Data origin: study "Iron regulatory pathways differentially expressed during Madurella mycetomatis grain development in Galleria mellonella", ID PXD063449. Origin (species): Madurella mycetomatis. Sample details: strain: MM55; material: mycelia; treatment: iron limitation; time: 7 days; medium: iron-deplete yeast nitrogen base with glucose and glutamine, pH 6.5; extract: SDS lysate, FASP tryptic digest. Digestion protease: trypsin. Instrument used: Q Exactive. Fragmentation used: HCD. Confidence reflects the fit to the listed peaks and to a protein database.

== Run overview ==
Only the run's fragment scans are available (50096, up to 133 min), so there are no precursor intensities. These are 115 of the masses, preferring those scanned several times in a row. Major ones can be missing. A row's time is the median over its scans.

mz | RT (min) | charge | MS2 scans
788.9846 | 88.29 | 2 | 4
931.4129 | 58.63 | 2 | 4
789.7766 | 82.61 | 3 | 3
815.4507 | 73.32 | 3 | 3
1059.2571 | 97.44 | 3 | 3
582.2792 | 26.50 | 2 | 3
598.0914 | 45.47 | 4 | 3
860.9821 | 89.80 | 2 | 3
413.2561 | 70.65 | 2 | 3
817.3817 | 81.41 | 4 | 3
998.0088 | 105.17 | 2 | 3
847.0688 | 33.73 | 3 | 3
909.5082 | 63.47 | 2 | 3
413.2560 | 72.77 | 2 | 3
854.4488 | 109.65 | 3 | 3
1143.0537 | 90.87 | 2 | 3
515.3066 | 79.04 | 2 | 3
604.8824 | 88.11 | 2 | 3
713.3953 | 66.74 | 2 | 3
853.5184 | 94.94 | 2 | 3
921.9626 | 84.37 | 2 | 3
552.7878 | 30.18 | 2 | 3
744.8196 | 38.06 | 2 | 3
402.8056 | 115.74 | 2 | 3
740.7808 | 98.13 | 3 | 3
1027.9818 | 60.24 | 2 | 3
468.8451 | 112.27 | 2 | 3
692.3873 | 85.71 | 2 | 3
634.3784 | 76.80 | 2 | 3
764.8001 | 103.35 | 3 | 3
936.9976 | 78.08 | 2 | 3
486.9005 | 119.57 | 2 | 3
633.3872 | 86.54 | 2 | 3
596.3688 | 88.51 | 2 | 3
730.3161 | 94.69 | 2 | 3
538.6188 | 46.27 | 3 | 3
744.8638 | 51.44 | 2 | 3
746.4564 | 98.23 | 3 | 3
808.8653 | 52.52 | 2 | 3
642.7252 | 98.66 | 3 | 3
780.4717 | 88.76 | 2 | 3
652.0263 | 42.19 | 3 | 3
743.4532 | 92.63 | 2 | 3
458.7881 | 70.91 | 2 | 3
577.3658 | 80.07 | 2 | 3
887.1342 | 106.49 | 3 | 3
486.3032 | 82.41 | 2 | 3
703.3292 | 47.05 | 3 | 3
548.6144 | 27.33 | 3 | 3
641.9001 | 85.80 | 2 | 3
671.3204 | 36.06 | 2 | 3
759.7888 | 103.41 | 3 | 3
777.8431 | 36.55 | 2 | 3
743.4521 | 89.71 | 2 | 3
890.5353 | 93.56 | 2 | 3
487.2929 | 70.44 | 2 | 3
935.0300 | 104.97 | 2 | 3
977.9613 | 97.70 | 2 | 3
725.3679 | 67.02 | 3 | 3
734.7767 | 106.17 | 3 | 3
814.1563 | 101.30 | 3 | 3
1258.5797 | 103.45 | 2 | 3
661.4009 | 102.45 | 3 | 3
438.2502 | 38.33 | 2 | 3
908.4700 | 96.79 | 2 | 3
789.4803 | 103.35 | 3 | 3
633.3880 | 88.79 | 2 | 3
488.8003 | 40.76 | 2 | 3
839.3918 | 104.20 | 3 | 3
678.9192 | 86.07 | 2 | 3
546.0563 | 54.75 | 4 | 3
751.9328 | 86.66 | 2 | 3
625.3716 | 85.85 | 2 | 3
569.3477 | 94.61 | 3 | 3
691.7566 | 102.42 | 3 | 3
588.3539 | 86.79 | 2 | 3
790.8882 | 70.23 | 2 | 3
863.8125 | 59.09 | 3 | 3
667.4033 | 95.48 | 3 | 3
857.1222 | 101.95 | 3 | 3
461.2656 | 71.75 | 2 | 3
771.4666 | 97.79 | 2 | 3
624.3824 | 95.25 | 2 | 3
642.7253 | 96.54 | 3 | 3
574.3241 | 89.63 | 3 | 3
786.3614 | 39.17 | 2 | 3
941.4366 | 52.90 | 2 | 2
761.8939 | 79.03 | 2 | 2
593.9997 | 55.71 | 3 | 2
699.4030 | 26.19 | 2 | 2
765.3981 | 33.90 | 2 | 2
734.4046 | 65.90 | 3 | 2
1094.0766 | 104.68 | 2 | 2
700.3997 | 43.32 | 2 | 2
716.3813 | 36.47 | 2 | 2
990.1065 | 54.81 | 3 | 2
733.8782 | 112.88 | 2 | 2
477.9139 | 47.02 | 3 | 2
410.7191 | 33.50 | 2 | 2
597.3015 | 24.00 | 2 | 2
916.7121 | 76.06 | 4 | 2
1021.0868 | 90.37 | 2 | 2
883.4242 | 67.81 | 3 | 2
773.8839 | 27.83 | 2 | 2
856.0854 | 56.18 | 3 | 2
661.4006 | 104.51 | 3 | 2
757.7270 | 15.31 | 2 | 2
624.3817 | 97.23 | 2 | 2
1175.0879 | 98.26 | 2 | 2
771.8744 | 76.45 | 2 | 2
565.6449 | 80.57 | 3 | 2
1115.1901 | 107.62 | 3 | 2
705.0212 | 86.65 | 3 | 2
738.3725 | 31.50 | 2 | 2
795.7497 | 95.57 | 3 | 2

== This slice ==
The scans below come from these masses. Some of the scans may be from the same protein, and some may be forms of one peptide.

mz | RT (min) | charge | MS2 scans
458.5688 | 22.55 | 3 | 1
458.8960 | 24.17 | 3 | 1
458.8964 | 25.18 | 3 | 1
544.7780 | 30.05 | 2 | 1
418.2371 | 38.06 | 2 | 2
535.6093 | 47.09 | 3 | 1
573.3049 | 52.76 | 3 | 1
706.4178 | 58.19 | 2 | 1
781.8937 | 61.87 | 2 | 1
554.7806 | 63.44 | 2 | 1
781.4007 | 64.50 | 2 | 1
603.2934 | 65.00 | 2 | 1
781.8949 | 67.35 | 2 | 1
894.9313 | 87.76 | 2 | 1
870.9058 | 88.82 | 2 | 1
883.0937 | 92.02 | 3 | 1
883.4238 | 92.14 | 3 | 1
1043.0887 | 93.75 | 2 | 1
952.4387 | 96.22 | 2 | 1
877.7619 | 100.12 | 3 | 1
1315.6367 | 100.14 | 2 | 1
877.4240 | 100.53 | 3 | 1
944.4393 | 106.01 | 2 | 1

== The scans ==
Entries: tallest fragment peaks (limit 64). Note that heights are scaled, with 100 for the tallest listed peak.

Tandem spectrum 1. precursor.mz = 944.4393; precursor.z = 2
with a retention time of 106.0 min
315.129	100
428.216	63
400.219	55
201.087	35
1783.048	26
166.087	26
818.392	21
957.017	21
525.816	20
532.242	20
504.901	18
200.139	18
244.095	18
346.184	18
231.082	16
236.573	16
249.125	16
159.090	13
Peak identities: 166.087 y1+ +F | 201.087 b2+ +AE | 315.129 b3+ +N | 428.216 b4+ +I | 400.219 a4+ | 244.095 internal EN | 249.125 internal TF
Candidate: AENIIVSDTFLDDMSAF
Estimated probability: 80%
Also possible: none
From: Protein ecm33 (MMYC01_201119, A0A175WE26), if the peptide is right

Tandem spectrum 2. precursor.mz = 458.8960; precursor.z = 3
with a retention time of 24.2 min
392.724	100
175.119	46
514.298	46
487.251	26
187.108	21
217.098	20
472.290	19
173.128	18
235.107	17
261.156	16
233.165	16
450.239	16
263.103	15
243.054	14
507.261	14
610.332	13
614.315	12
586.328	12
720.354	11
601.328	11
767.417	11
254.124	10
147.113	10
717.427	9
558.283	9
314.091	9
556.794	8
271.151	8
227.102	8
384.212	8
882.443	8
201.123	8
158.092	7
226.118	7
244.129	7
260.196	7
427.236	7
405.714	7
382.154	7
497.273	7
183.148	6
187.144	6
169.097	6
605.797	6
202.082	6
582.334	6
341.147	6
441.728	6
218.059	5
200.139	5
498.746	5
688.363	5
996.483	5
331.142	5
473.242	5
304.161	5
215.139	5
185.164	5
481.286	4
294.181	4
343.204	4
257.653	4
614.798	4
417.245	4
Peak identities: 175.119 y1+ +R | 304.161 y2+ +E | 417.245 y3+ +L | 514.298 y4+ +P | 257.653 y4++ | 392.724 y6++ +NR | 450.239 y7++ +N(+0.98) | 507.261 y8++ +N | 556.794 y9++ +V | 263.103 b2+ +FD | 158.092 y1-NH3+ | 497.273 y4-NH3+ | 767.417 y6-NH3+ | 384.212 y6-NH3++ | 882.443 y7-NH3+ | 441.728 y7-NH3++ | 996.483 y8-NH3+ | 498.746 y8-NH3++ | 605.797 y10-NH3++ | 235.107 a2+ | 271.151 internal NR | 481.286 internal NRPL
Candidate: FDVNN(+0.98)NRPLER
Estimated probability: 98%
Also possible: none
From: Protein ecm33 (MMYC01_201119, A0A175WE26)

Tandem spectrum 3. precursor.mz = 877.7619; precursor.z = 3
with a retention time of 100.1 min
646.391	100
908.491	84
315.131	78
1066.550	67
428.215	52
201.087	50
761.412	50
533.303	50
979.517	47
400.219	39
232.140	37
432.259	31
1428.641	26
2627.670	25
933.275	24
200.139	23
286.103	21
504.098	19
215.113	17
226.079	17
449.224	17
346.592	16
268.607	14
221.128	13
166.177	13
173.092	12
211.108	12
Peak identities: 232.140 y2+ +GR | 432.259 y4+ +TV | 533.303 y5+ +T | 646.391 y6+ +L | 761.412 y7+ +D | 908.491 y8+ +F | 979.517 y9+ +A | 1066.550 y10+ +S | 201.087 b2+ +AE | 315.131 b3+ +N | 428.215 b4+ +I | 215.113 y2-NH3+ | 173.092 a2+ | 400.219 a4+
Candidate: AENIIVSDTFLDDMSAFDLTTVGR isolated at M+1
Estimated probability: 90%
Also possible: none
From: Protein ecm33 (MMYC01_201119, A0A175WE26)

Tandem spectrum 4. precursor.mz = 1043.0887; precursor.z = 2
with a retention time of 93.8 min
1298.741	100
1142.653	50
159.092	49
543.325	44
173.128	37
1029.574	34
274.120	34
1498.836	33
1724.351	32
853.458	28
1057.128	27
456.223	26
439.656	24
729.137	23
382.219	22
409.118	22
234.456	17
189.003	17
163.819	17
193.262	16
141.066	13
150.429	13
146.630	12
Peak identities: 543.325 y5+ | 1029.574 y10+ | 1142.653 y11+ +L | 1298.741 y13+ +GV | 456.223 b4-H2O+ | 173.128 a2+ | 274.120 internal SW | 159.092 W immonium
Candidate: SISWISLGVLNSATLGPLTR
Estimated probability: 90%
Also possible: none
From: Protein ecm33 (MMYC01_201119, A0A175WE26)

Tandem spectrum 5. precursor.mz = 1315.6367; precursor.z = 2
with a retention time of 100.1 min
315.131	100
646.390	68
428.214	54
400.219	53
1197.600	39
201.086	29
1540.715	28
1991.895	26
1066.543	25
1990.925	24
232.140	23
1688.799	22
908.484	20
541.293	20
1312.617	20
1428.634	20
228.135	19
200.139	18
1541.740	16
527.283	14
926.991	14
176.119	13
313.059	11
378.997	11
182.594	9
Peak identities: 232.140 y2+ +GR | 646.390 y6+ | 908.484 y8+ +FD | 1066.543 y10+ +SA | 1197.600 y11+ +M | 1312.617 y12+ +D | 1540.715 y14+ +LD | 1990.925 y18+ | 201.086 b2+ +AE | 315.131 b3+ +N | 428.214 b4+ +I | 541.293 b5+ +I | 400.219 a4+ | 200.139 internal NI-CO | 228.135 internal NI
Candidate: AENIIVSDTFLDDMSAFDLTTVGR
Estimated probability: 99%
Also possible: none
From: Protein ecm33 (MMYC01_201119, A0A175WE26)

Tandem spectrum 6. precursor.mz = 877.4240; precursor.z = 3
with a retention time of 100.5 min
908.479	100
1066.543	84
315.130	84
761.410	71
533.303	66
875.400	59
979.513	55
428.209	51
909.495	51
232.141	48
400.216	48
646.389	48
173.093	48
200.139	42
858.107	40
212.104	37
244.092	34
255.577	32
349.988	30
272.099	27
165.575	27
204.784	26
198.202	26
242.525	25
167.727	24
The same neutral mass as scan 5, at another charge and at about the same time. The peaks in common include that scan's b3+, b4+, y2+, y6+, y8+ and y10+.
Peak identities: 232.141 y2+ +GR | 533.303 y5+ +TTV | 646.389 y6+ +L | 761.410 y7+ +D | 908.479 y8+ +F | 979.513 y9+ +A | 1066.543 y10+ +S | 315.130 b3+ +AEN | 428.209 b4+ +I | 173.093 a2+ | 400.216 a4+ | 244.092 internal EN
Candidate: AENIIVSDTFLDDMSAFDLTTVGR
Estimated probability: 90%
Also possible: none
From: Protein ecm33 (MMYC01_201119, A0A175WE26)

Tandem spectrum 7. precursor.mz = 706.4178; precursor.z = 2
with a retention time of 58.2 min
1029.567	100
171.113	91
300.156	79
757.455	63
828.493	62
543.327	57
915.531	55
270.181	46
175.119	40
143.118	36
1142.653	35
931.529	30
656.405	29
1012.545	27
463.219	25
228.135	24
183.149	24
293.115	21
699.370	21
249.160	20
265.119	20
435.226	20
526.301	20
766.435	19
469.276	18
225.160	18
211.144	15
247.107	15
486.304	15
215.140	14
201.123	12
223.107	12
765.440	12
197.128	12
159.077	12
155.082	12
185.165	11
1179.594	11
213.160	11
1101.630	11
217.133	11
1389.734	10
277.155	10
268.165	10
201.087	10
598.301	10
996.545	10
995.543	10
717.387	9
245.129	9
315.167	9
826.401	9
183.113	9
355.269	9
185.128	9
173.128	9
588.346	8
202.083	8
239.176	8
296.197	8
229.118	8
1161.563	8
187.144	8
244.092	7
Against scan 4, the neutral mass is about 673.34 Da lighter. Shared peaks include scan 4's y5+, y10+ and y11+.
Peak identities: 175.119 y1+ +R | 486.304 y4+ +PLT | 543.327 y5+ +G | 656.405 y6+ +L | 757.455 y7+ +T | 828.493 y8+ +A | 915.531 y9+ +S | 1029.567 y10+ +N | 1142.653 y11+ +L | 171.113 b2+ +LG | 270.181 b3+ +V | 469.276 y4-NH3+ | 526.301 y5-NH3+ | 1012.545 y10-NH3+ | 143.118 a2+ | 155.082 internal GP | 159.077 internal SA | 183.149 internal PL-CO | 185.165 internal VL-CO | 187.144 internal TL-CO | 197.128 internal TL-H2O | 202.083 internal NS | 211.144 internal PL | 213.160 internal VL | 215.140 internal TL | 228.135 internal LN | 268.165 internal LGP | 315.167 internal LNS
Candidate: LGVLNSATLGPLTR
Estimated probability: 99%
Also possible: none
From: Protein ecm33 (MMYC01_201119, A0A175WE26)

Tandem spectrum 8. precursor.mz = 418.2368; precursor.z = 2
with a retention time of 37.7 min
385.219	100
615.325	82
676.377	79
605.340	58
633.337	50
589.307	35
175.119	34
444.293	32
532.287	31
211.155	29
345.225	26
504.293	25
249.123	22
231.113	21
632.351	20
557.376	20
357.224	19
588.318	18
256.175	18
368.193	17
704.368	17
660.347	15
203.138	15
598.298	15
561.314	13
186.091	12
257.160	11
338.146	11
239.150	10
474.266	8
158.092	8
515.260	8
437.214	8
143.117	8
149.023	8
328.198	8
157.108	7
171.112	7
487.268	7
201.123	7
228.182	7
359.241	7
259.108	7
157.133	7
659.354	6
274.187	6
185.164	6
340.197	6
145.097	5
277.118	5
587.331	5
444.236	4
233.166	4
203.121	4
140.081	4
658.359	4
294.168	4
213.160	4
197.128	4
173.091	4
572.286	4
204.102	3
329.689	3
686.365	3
Peak identities: 203.138 y2+ +AL | 256.175 b2+ +RV | 385.219 b3+ +E | 532.287 b4+ +F | 633.337 b5+ +T | 704.368 b6+ +A | 239.150 b2-NH3+ | 368.193 b3-NH3+ | 515.260 b4-NH3+ | 615.325 b5-H2O+ | 686.365 b6-H2O+ | 228.182 a2+ | 357.224 a3+ | 504.293 a4+ | 605.340 a5+ | 676.377 a6+
Candidate: RVEFTAL
Estimated probability: 95%
Also possible: none
From: Protein ecm33 (MMYC01_201119, A0A175WE26)

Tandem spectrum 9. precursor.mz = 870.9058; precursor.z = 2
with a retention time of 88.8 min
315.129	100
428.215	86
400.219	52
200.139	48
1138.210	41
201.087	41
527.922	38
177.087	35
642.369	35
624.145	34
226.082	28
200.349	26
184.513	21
Relative to scan 6, the neutral mass is about 889.45 Da lighter. Recurring here: scan 6's b3+ and b4+. Moved by the same mass: that scan's y10+ to 177.087 (y2+ here).
Peak identities: 177.087 y2+ +SA | 201.087 b2+ +AE | 315.129 b3+ +N | 428.215 b4+ +I | 400.219 a4+
Candidate: AENIIVSDTFLDDMSA
Estimated probability: 80%
Also possible: none
From: Protein ecm33 (MMYC01_201119, A0A175WE26), if the peptide is right

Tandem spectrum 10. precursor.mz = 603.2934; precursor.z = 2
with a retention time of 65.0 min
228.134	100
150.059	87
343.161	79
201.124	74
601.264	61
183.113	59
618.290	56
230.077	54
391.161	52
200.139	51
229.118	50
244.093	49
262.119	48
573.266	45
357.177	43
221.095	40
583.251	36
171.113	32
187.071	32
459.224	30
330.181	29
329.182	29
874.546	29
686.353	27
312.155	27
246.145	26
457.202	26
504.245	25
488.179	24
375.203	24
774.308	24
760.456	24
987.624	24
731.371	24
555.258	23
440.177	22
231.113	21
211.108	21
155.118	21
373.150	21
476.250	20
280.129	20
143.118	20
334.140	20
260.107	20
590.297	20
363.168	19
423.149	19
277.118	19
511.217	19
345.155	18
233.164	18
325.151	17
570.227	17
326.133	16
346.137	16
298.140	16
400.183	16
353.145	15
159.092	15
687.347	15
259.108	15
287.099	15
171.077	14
Peak identities: 246.145 y2+ +LN | 171.113 b2+ +IG | 228.134 b3+ +G | 357.177 b4+ +E | 504.245 b5+ +F | 618.290 b6+ +N | 731.371 b7+ +L | 229.118 y2-NH3+ | 343.161 y3-H2O+ | 457.202 y4-H2O+ | 601.264 b6-NH3+ | 143.118 a2+ | 200.139 a3+ | 329.182 a4+ | 476.250 a5+ | 590.297 a6+ | 244.093 internal GGE | 334.140 internal GEF | 373.150 internal EFN-H2O | 375.203 internal FNL | 391.161 internal EFN
Candidate: IGGEFNLNDLN
Estimated probability: 99%
Also possible: none
From: Protein ecm33 (MMYC01_201119, A0A175WE26)

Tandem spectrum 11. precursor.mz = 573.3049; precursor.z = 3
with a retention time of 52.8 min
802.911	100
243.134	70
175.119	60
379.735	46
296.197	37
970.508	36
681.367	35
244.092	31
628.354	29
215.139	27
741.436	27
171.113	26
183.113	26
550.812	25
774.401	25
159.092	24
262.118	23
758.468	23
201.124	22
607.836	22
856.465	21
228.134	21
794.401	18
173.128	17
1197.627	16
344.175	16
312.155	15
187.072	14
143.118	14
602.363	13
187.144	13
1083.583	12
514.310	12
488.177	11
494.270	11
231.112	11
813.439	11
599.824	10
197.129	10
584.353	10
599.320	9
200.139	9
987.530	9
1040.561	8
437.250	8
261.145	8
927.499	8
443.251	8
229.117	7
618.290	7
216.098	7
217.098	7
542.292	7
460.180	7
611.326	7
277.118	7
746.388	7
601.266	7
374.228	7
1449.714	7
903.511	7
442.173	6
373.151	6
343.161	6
Relative to scan 10, this peptide measures about 512.32 Da heavier. The peaks in common include that scan's b2+, b3+ and b6+. Moved by the same mass: scan 10's y2+ to 758.468 (y6+ here).
Peak identities: 175.119 y1+ +R | 758.468 y6+ | 379.735 y6++ | 437.250 y7++ +D | 987.530 y8+ +N | 494.270 y8++ | 550.812 y9++ +L | 607.836 y10++ +N | 681.367 y11++ +F | 774.401 y13++ +GE | 802.911 y14++ +G | 171.113 b2+ +IG | 228.134 b3+ +G | 618.290 b6+ +EFN | 514.310 y4-NH3+ | 628.354 y5-NH3+ | 741.436 y6-NH3+ | 856.465 y7-NH3+ | 970.508 y8-NH3+ | 1083.583 y9-NH3+ | 542.292 y9-NH3++ | 1197.627 y10-NH3+ | 599.320 y10-NH3++ | 794.401 y14-NH3++ | 601.266 b6-NH3+ | 143.118 a2+ | 200.139 a3+ | 173.128 internal SL-CO | 183.113 internal SL-H2O | 187.072 internal GE | 201.124 internal SL | 229.117 internal DL | 244.092 internal GGE | 262.118 internal FN | 277.118 internal EF | 343.161 internal LND | 599.824 y10-NH3++ isotope
Candidate: IGGEFNLNDLNSLRR
Estimated probability: 99%
Also possible: none
From: Protein ecm33 (MMYC01_201119, A0A175WE26)

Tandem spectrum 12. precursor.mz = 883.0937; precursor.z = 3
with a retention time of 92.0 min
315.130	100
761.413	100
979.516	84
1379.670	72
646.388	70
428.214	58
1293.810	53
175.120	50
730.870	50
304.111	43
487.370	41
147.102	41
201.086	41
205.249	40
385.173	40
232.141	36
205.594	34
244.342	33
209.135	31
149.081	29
Peak identities: 175.120 y1+ +R | 232.141 y2+ +G | 646.388 y6+ | 761.413 y7+ +D | 979.516 y9+ +AF | 201.086 b2+ +AE | 315.130 b3+ +N | 428.214 b4+ +I | 304.111 internal SDT
Candidate: AENIIVSDTFLDDM(+15.99)SAFDLTTVGR isolated at M+1
Estimated probability: 90%
Also possible: none
From: Protein ecm33 (MMYC01_201119, A0A175WE26)

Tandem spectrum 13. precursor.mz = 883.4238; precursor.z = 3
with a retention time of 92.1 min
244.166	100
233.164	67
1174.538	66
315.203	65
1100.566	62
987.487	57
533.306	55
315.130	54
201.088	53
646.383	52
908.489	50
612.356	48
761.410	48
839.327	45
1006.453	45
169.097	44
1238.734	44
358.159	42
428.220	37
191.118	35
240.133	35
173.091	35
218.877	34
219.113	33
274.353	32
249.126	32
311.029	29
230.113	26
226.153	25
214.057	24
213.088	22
Peak identities: 533.306 y5+ | 646.383 y6+ +L | 761.410 y7+ +D | 908.489 y8+ +F | 201.088 b2+ +AE | 315.130 b3+ +N | 428.220 b4+ +I | 173.091 a2+
Candidate: AENIIVSDTFLDDM(+15.99)SAFDLTTVGR isolated at M+2
Estimated probability: 90%
Also possible: none
From: Protein ecm33 (MMYC01_201119, A0A175WE26)

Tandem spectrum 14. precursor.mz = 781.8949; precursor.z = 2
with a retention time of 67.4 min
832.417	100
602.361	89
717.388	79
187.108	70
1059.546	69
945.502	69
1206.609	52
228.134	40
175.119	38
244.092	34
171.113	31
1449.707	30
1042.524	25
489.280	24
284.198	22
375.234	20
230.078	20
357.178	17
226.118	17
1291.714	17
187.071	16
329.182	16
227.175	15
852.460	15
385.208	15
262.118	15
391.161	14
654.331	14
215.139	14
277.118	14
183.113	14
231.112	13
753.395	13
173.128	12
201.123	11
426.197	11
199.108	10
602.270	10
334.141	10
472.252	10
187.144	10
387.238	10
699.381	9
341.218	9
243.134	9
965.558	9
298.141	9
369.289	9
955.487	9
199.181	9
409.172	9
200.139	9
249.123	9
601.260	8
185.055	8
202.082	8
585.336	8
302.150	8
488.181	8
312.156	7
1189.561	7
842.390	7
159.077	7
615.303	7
Relative to scan 11, this peptide measures about 155.12 Da lighter. Shared peaks include that scan's b2+, b3+ and y1+. Moved by the same mass: scan 11's y8+ to 832.417 (y7+ here).
Peak identities: 175.119 y1+ +R | 375.234 y3+ +SL | 489.280 y4+ +N | 602.361 y5+ +L | 717.388 y6+ +D | 832.417 y7+ +N(+0.98) | 945.502 y8+ +L | 1059.546 y9+ +N | 1206.609 y10+ +F | 1449.707 y13+ +GGE | 171.113 b2+ +IG | 228.134 b3+ +G | 357.178 b4+ +E | 472.252 y4-NH3+ | 585.336 y5-NH3+ | 699.381 y6-H2O+ | 1042.524 y9-NH3+ | 601.260 b6-NH3+ | 200.139 a3+ | 329.182 a4+ | 159.077 internal GE-CO | 173.128 internal SL-CO | 183.113 internal SL-H2O | 187.071 internal GE | 201.123 internal SL | 202.082 internal NS | 244.092 internal GGE | 249.123 internal EF-CO | 262.118 internal FN | 277.118 internal EF | 334.141 internal GEF | 391.161 internal EFN
Candidate: IGGEFNLN(+0.98)DLNSLR
Estimated probability: 99%
Also possible: none
From: Protein ecm33 (MMYC01_201119, A0A175WE26)

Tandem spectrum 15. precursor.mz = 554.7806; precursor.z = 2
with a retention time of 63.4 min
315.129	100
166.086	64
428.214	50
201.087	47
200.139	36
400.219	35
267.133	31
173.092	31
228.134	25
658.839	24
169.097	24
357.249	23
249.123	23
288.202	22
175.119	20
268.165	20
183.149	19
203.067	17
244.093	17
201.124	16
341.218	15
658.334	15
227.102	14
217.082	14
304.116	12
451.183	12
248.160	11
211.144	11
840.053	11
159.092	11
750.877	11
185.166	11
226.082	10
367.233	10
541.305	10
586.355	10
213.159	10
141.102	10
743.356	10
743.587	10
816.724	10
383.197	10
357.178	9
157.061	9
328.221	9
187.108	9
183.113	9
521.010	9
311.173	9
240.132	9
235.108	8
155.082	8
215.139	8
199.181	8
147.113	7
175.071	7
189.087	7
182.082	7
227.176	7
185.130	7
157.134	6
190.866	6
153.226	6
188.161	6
Compared with scan 5, the neutral mass is about 1521.71 Da lighter. The peaks in common include scan 5's b2+, b3+ and b4+.
Peak identities: 166.086 y1+ +F | 267.133 y2+ +T | 201.087 b2+ +AE | 315.129 b3+ +N | 428.214 b4+ +I | 249.123 y2-H2O+ | 451.183 y4-H2O+ | 173.092 a2+ | 400.219 a4+ | 304.116 internal SDT | 341.218 internal NII | 357.178 internal ENI
Candidate: AENIIVSDTF
Estimated probability: 99%
Also possible: none
From: Protein ecm33 (MMYC01_201119, A0A175WE26)

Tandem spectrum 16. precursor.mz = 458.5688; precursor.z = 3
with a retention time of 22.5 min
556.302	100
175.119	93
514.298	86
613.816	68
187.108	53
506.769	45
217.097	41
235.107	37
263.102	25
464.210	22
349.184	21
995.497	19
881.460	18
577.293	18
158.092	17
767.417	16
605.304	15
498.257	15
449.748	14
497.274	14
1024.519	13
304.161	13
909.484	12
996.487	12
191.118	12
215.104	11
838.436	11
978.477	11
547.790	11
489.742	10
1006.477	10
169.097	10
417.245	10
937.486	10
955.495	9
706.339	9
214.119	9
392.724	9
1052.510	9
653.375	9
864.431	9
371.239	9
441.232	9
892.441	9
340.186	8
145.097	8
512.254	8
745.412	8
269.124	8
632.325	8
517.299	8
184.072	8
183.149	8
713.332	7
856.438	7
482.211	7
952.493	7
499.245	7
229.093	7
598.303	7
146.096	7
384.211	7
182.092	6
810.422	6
Compared with scan 2, this peptide measures about 0.98 Da lighter. Recurring here: scan 2's b2+, y1+, y2+, y3+, y4+ and y6++. Moved by the same mass, divided by the ion's charge: that scan's y7++ to 449.748, y8++ to 506.769, y9++ to 556.302.
Peak identities: 175.119 y1+ +R | 304.161 y2+ +E | 417.245 y3+ +L | 514.298 y4+ +P | 392.724 y6++ +NR | 449.748 y7++ +N | 506.769 y8++ +N | 556.302 y9++ +V | 613.816 y10++ +D | 263.102 b2+ +FD | 158.092 y1-NH3+ | 497.274 y4-NH3+ | 653.375 y5-NH3+ | 767.417 y6-NH3+ | 384.211 y6-NH3++ | 881.460 y7-NH3+ | 441.232 y7-NH3++ | 995.497 y8-NH3+ | 498.257 y8-NH3++ | 547.790 y9-NH3++ | 605.304 y10-NH3++ | 235.107 a2+ | 187.108 internal DV-CO | 214.119 internal VN | 215.104 internal DV | 229.093 internal NN | 340.186 internal PLE
Candidate: FDVNNNRPLER
Estimated probability: 99%
Also possible: none
From: Protein ecm33 (MMYC01_201119, A0A175WE26)

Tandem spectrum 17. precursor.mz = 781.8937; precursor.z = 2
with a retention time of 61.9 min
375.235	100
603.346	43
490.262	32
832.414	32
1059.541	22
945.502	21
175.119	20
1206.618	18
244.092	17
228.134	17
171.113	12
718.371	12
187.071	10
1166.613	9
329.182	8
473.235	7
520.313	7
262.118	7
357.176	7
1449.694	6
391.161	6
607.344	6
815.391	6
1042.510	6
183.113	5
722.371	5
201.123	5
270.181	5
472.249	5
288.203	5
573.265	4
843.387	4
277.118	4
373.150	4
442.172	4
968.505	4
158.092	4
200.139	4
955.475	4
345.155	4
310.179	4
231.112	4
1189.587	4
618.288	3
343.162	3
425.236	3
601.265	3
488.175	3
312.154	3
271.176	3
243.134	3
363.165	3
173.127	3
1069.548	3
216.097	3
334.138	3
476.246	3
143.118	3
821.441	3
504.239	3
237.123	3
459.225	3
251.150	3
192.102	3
Same precursor as scan 14, but 5 min earlier. A modification may sit on another residue here, which would move the fragments between the two sites. Shared peaks include scan 14's b4+, y1+, y3+, y7+, y8+, y9+, y10+ and y13+.
Peak identities: 175.119 y1+ +R | 288.203 y2+ +L | 375.235 y3+ +S | 490.262 y4+ +N(+0.98) | 603.346 y5+ +L | 718.371 y6+ +D | 832.414 y7+ +N | 945.502 y8+ +L | 1059.541 y9+ +N | 1206.618 y10+ +F | 1449.694 y13+ +GGE | 171.113 b2+ +IG | 228.134 b3+ +G | 357.176 b4+ +E | 504.239 b5+ +F | 618.288 b6+ +N | 158.092 y1-NH3+ | 271.176 y2-NH3+ | 472.249 y4-H2O+ | 473.235 y4-NH3+ | 815.391 y7-NH3+ | 1042.510 y9-NH3+ | 1189.587 y10-NH3+ | 601.265 b6-NH3+ | 143.118 a2+ | 200.139 a3+ | 329.182 a4+ | 173.127 internal SL-CO | 183.113 internal SL-H2O | 187.071 internal GE | 201.123 internal SL | 244.092 internal GGE | 262.118 internal FN | 277.118 internal EF | 334.138 internal GEF | 343.162 internal LND | 373.150 internal EFN-H2O | 391.161 internal EFN
Candidate: IGGEFNLNDLN(+0.98)SLR
Estimated probability: 99%
Also possible: none
From: Protein ecm33 (MMYC01_201119, A0A175WE26)

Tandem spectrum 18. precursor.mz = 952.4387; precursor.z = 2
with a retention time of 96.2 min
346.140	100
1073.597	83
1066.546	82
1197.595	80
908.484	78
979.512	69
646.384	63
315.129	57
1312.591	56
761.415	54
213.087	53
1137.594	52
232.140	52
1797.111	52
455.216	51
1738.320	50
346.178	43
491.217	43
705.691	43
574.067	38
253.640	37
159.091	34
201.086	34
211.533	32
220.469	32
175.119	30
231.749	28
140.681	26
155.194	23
Relative to scan 6, this peptide measures about 726.39 Da lighter. Recurring here: that scan's y2+, y6+, y7+, y8+, y9+ and y10+.
Peak identities: 175.119 y1+ +R | 232.140 y2+ +G | 646.384 y6+ | 761.415 y7+ +D | 908.484 y8+ +F | 979.512 y9+ +A | 1066.546 y10+ +S | 1197.595 y11+ +M | 346.140 b3-H2O+
Candidate: DTFLDDMSAFDLTTVGR
Estimated probability: 99%
Also possible: none
From: Protein ecm33 (MMYC01_201119, A0A175WE26)

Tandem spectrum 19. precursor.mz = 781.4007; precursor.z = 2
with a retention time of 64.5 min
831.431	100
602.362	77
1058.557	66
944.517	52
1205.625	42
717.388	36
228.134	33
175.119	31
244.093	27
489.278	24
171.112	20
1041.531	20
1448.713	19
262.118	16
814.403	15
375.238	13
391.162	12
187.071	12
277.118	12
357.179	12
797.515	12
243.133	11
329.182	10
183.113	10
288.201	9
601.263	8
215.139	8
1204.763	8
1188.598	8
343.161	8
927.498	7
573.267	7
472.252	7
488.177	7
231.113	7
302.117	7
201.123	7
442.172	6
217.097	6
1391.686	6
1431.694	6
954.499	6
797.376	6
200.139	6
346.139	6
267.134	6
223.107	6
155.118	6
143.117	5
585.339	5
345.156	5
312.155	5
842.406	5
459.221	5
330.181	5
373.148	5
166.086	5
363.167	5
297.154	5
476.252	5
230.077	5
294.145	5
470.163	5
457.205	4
Relative to scan 17, the neutral mass is about 0.99 Da lighter. Recurring here: scan 17's b2+, b3+, b4+, y1+, y2+ and y3+. Moved by the same mass: that scan's y4+ to 489.278, y5+ to 602.362, y6+ to 717.388, y7+ to 831.431, y8+ to 944.517.
Peak identities: 175.119 y1+ +R | 288.201 y2+ +L | 375.238 y3+ +S | 489.278 y4+ +N | 602.362 y5+ +L | 717.388 y6+ +D | 831.431 y7+ +N | 944.517 y8+ +L | 1058.557 y9+ +N | 1205.625 y10+ +F | 1391.686 y12+ +GE | 1448.713 y13+ +G | 171.112 b2+ +IG | 228.134 b3+ +G | 357.179 b4+ +E | 472.252 y4-NH3+ | 585.339 y5-NH3+ | 814.403 y7-NH3+ | 1041.531 y9-NH3+ | 1188.598 y10-NH3+ | 1431.694 y13-NH3+ | 601.263 b6-NH3+ | 143.117 a2+ | 200.139 a3+ | 329.182 a4+ | 183.113 internal SL-H2O | 187.071 internal GE | 201.123 internal SL | 230.077 internal ND | 244.093 internal GGE | 262.118 internal FN | 277.118 internal EF | 343.161 internal LND | 373.148 internal EFN-H2O | 391.162 internal EFN | 457.205 internal NLND
Candidate: IGGEFNLNDLNSLR
Estimated probability: 99%
Also possible: none
From: Protein ecm33 (MMYC01_201119, A0A175WE26)

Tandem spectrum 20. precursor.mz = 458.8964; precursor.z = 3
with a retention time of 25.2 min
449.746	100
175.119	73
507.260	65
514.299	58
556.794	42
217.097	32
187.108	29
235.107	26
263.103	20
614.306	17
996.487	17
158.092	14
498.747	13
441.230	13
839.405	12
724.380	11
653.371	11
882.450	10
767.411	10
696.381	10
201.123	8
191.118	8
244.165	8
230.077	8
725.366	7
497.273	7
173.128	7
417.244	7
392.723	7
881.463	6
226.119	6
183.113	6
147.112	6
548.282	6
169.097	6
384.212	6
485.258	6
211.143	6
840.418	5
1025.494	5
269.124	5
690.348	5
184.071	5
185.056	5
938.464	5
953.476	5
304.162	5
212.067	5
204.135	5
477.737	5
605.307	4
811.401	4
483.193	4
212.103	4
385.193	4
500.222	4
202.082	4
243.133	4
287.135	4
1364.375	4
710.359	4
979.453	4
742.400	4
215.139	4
Same precursor as scan 2. A modification may sit on another residue here, which would move the fragments between the two sites. The peaks in common include scan 2's b2+, y1+, y2+, y3+, y4+, y6++, y8++ and y9++.
Peak identities: 175.119 y1+ +R | 304.162 y2+ +E | 417.244 y3+ +L | 514.299 y4+ +P | 392.723 y6++ +NR | 449.746 y7++ +N | 507.260 y8++ +N(+0.98) | 556.794 y9++ +V | 614.306 y10++ +D | 263.103 b2+ +FD | 158.092 y1-NH3+ | 287.135 y2-NH3+ | 497.273 y4-NH3+ | 653.371 y5-NH3+ | 767.411 y6-NH3+ | 384.212 y6-NH3++ | 881.463 y7-NH3+ | 441.230 y7-NH3++ | 996.487 y8-NH3+ | 498.747 y8-NH3++ | 548.282 y9-NH3++ | 605.307 y10-H2O++ | 235.107 a2+ | 202.082 internal N(+0.98)N-CO | 211.143 internal PL | 215.139 internal LE-CO | 230.077 internal N(+0.98)N | 243.133 internal LE | 385.193 internal NNR | 500.222 internal N(+0.98)NNR
Candidate: FDVN(+0.98)NNRPLER
Estimated probability: 95%
Also possible: none
From: Protein ecm33 (MMYC01_201119, A0A175WE26)

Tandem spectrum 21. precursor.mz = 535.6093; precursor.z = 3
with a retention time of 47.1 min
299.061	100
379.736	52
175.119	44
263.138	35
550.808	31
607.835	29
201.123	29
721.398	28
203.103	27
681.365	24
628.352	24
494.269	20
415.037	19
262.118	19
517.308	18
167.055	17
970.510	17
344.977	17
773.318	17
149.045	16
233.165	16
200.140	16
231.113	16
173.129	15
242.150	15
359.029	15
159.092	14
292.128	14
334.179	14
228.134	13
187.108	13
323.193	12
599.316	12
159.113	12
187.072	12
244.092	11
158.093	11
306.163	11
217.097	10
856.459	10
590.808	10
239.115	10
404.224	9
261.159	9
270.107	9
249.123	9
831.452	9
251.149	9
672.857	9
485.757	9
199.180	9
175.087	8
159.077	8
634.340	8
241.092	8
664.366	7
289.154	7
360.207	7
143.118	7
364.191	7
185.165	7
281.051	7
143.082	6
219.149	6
Compared with scan 11, this peptide measures about 113.09 Da lighter. The peaks in common include that scan's y1+, y6++, y8++, y9++, y10++ and y11++.
Peak identities: 175.119 y1+ +R | 323.193 y5++ | 379.736 y6++ +L | 494.269 y8++ +ND | 550.808 y9++ +L | 607.835 y10++ +N | 681.365 y11++ +F | 244.092 b3+ +GGE | 158.093 y1-NH3+ | 628.352 y5-NH3+ | 856.459 y7-NH3+ | 970.510 y8-NH3+ | 485.757 y8-NH3++ | 599.316 y10-NH3++ | 672.857 y11-NH3++
Candidate: GGEFNLNDLNSLRR
Estimated probability: 99%
Also possible: none
From: Protein ecm33 (MMYC01_201119, A0A175WE26)

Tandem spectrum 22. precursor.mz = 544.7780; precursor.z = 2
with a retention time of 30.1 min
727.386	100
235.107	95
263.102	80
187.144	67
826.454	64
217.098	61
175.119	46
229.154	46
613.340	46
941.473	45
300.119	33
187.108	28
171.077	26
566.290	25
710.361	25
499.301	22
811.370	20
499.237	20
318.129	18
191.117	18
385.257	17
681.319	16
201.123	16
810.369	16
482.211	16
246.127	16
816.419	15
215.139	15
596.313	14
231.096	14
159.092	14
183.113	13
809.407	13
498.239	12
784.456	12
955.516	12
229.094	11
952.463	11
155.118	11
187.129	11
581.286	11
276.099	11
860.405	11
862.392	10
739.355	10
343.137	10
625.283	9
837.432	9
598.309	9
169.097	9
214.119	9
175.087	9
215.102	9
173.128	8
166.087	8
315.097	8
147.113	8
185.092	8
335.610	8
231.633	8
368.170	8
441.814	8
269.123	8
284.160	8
Peak identities: 229.154 y2+ +PL | 385.257 y3+ +R | 499.301 y4+ +N | 613.340 y5+ +N | 727.386 y6+ +N | 826.454 y7+ +V | 941.473 y8+ +D | 263.102 b2+ +FD | 860.405 b7+ | 596.313 y5-NH3+ | 710.361 y6-NH3+ | 235.107 a2+ | 187.108 internal DV-CO | 214.119 internal VN | 215.102 internal DV | 229.094 internal NN | 343.137 internal NNN | 499.237 internal NNNR
Candidate: FDVNNNRPL
Estimated probability: 99%
Also possible: none
From: Protein ecm33 (MMYC01_201119, A0A175WE26)

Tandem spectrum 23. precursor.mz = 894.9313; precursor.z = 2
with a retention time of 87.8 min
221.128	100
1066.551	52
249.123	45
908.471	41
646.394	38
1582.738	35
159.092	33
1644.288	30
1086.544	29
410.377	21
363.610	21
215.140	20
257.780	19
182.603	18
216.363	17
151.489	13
Against scan 18, the neutral mass is about 115.01 Da lighter. The peaks in common include that scan's y6+, y8+ and y10+.
Peak identities: 646.394 y6+ | 908.471 y8+ +FD | 1066.551 y10+ +SA | 249.123 b2+ +TF | 221.128 a2+ | 215.140 internal LT
Candidate: TFLDDMSAFDLTTVGR
Estimated probability: 85%
Also possible: none
From: Protein ecm33 (MMYC01_201119, A0A175WE26)

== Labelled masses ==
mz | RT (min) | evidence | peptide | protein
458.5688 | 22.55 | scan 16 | FDVNNNRPLER | Protein ecm33 (A0A175WE26)
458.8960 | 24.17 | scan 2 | FDVNN(+0.98)NRPLER | Protein ecm33 (A0A175WE26)
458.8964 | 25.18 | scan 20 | FDVN(+0.98)NNRPLER | Protein ecm33 (A0A175WE26)
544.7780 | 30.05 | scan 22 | FDVNNNRPL | Protein ecm33 (A0A175WE26)
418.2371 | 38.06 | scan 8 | RVEFTAL | Protein ecm33 (A0A175WE26)
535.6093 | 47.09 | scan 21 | GGEFNLNDLNSLRR | Protein ecm33 (A0A175WE26)
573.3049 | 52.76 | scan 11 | IGGEFNLNDLNSLRR | Protein ecm33 (A0A175WE26)
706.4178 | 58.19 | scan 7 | LGVLNSATLGPLTR | Protein ecm33 (A0A175WE26)
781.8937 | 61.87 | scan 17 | IGGEFNLNDLN(+0.98)SLR | Protein ecm33 (A0A175WE26)
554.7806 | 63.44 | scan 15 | AENIIVSDTF | Protein ecm33 (A0A175WE26)
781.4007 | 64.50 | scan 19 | IGGEFNLNDLNSLR | Protein ecm33 (A0A175WE26)
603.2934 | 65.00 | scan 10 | IGGEFNLNDLN | Protein ecm33 (A0A175WE26)
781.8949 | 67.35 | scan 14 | IGGEFNLN(+0.98)DLNSLR | Protein ecm33 (A0A175WE26)
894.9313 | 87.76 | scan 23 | TFLDDMSAFDLTTVGR | Protein ecm33 (A0A175WE26)
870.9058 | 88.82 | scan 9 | AENIIVSDTFLDDMSA (uncertain) | Protein ecm33 (A0A175WE26), if the peptide is right
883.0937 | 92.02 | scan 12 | AENIIVSDTFLDDM(+15.99)SAFDLTTVGR isolated at M+1 | Protein ecm33 (A0A175WE26)
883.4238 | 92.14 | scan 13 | AENIIVSDTFLDDM(+15.99)SAFDLTTVGR isolated at M+2 | Protein ecm33 (A0A175WE26)
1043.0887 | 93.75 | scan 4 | SISWISLGVLNSATLGPLTR | Protein ecm33 (A0A175WE26)
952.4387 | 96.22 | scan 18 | DTFLDDMSAFDLTTVGR | Protein ecm33 (A0A175WE26)
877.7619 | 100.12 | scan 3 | AENIIVSDTFLDDMSAFDLTTVGR isolated at M+1 | Protein ecm33 (A0A175WE26)
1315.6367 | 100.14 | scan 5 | AENIIVSDTFLDDMSAFDLTTVGR | Protein ecm33 (A0A175WE26)
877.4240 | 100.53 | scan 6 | AENIIVSDTFLDDMSAFDLTTVGR | Protein ecm33 (A0A175WE26)
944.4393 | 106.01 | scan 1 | AENIIVSDTFLDDMSAF (uncertain) | Protein ecm33 (A0A175WE26), if the peptide is right

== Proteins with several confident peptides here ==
- Scans 2, 3, 4, 5, 6, 7, 8, 10, 11, 12, 13, 14, 15, 16, 17, 18, 19, 20, 21, 22 and 23: 13 peptides of Protein ecm33 (MMYC01_201119, A0A175WE26). These scans cover residues 90-110 and 115-169 of its 400 residues. Scans 1 and 9 may belong here too.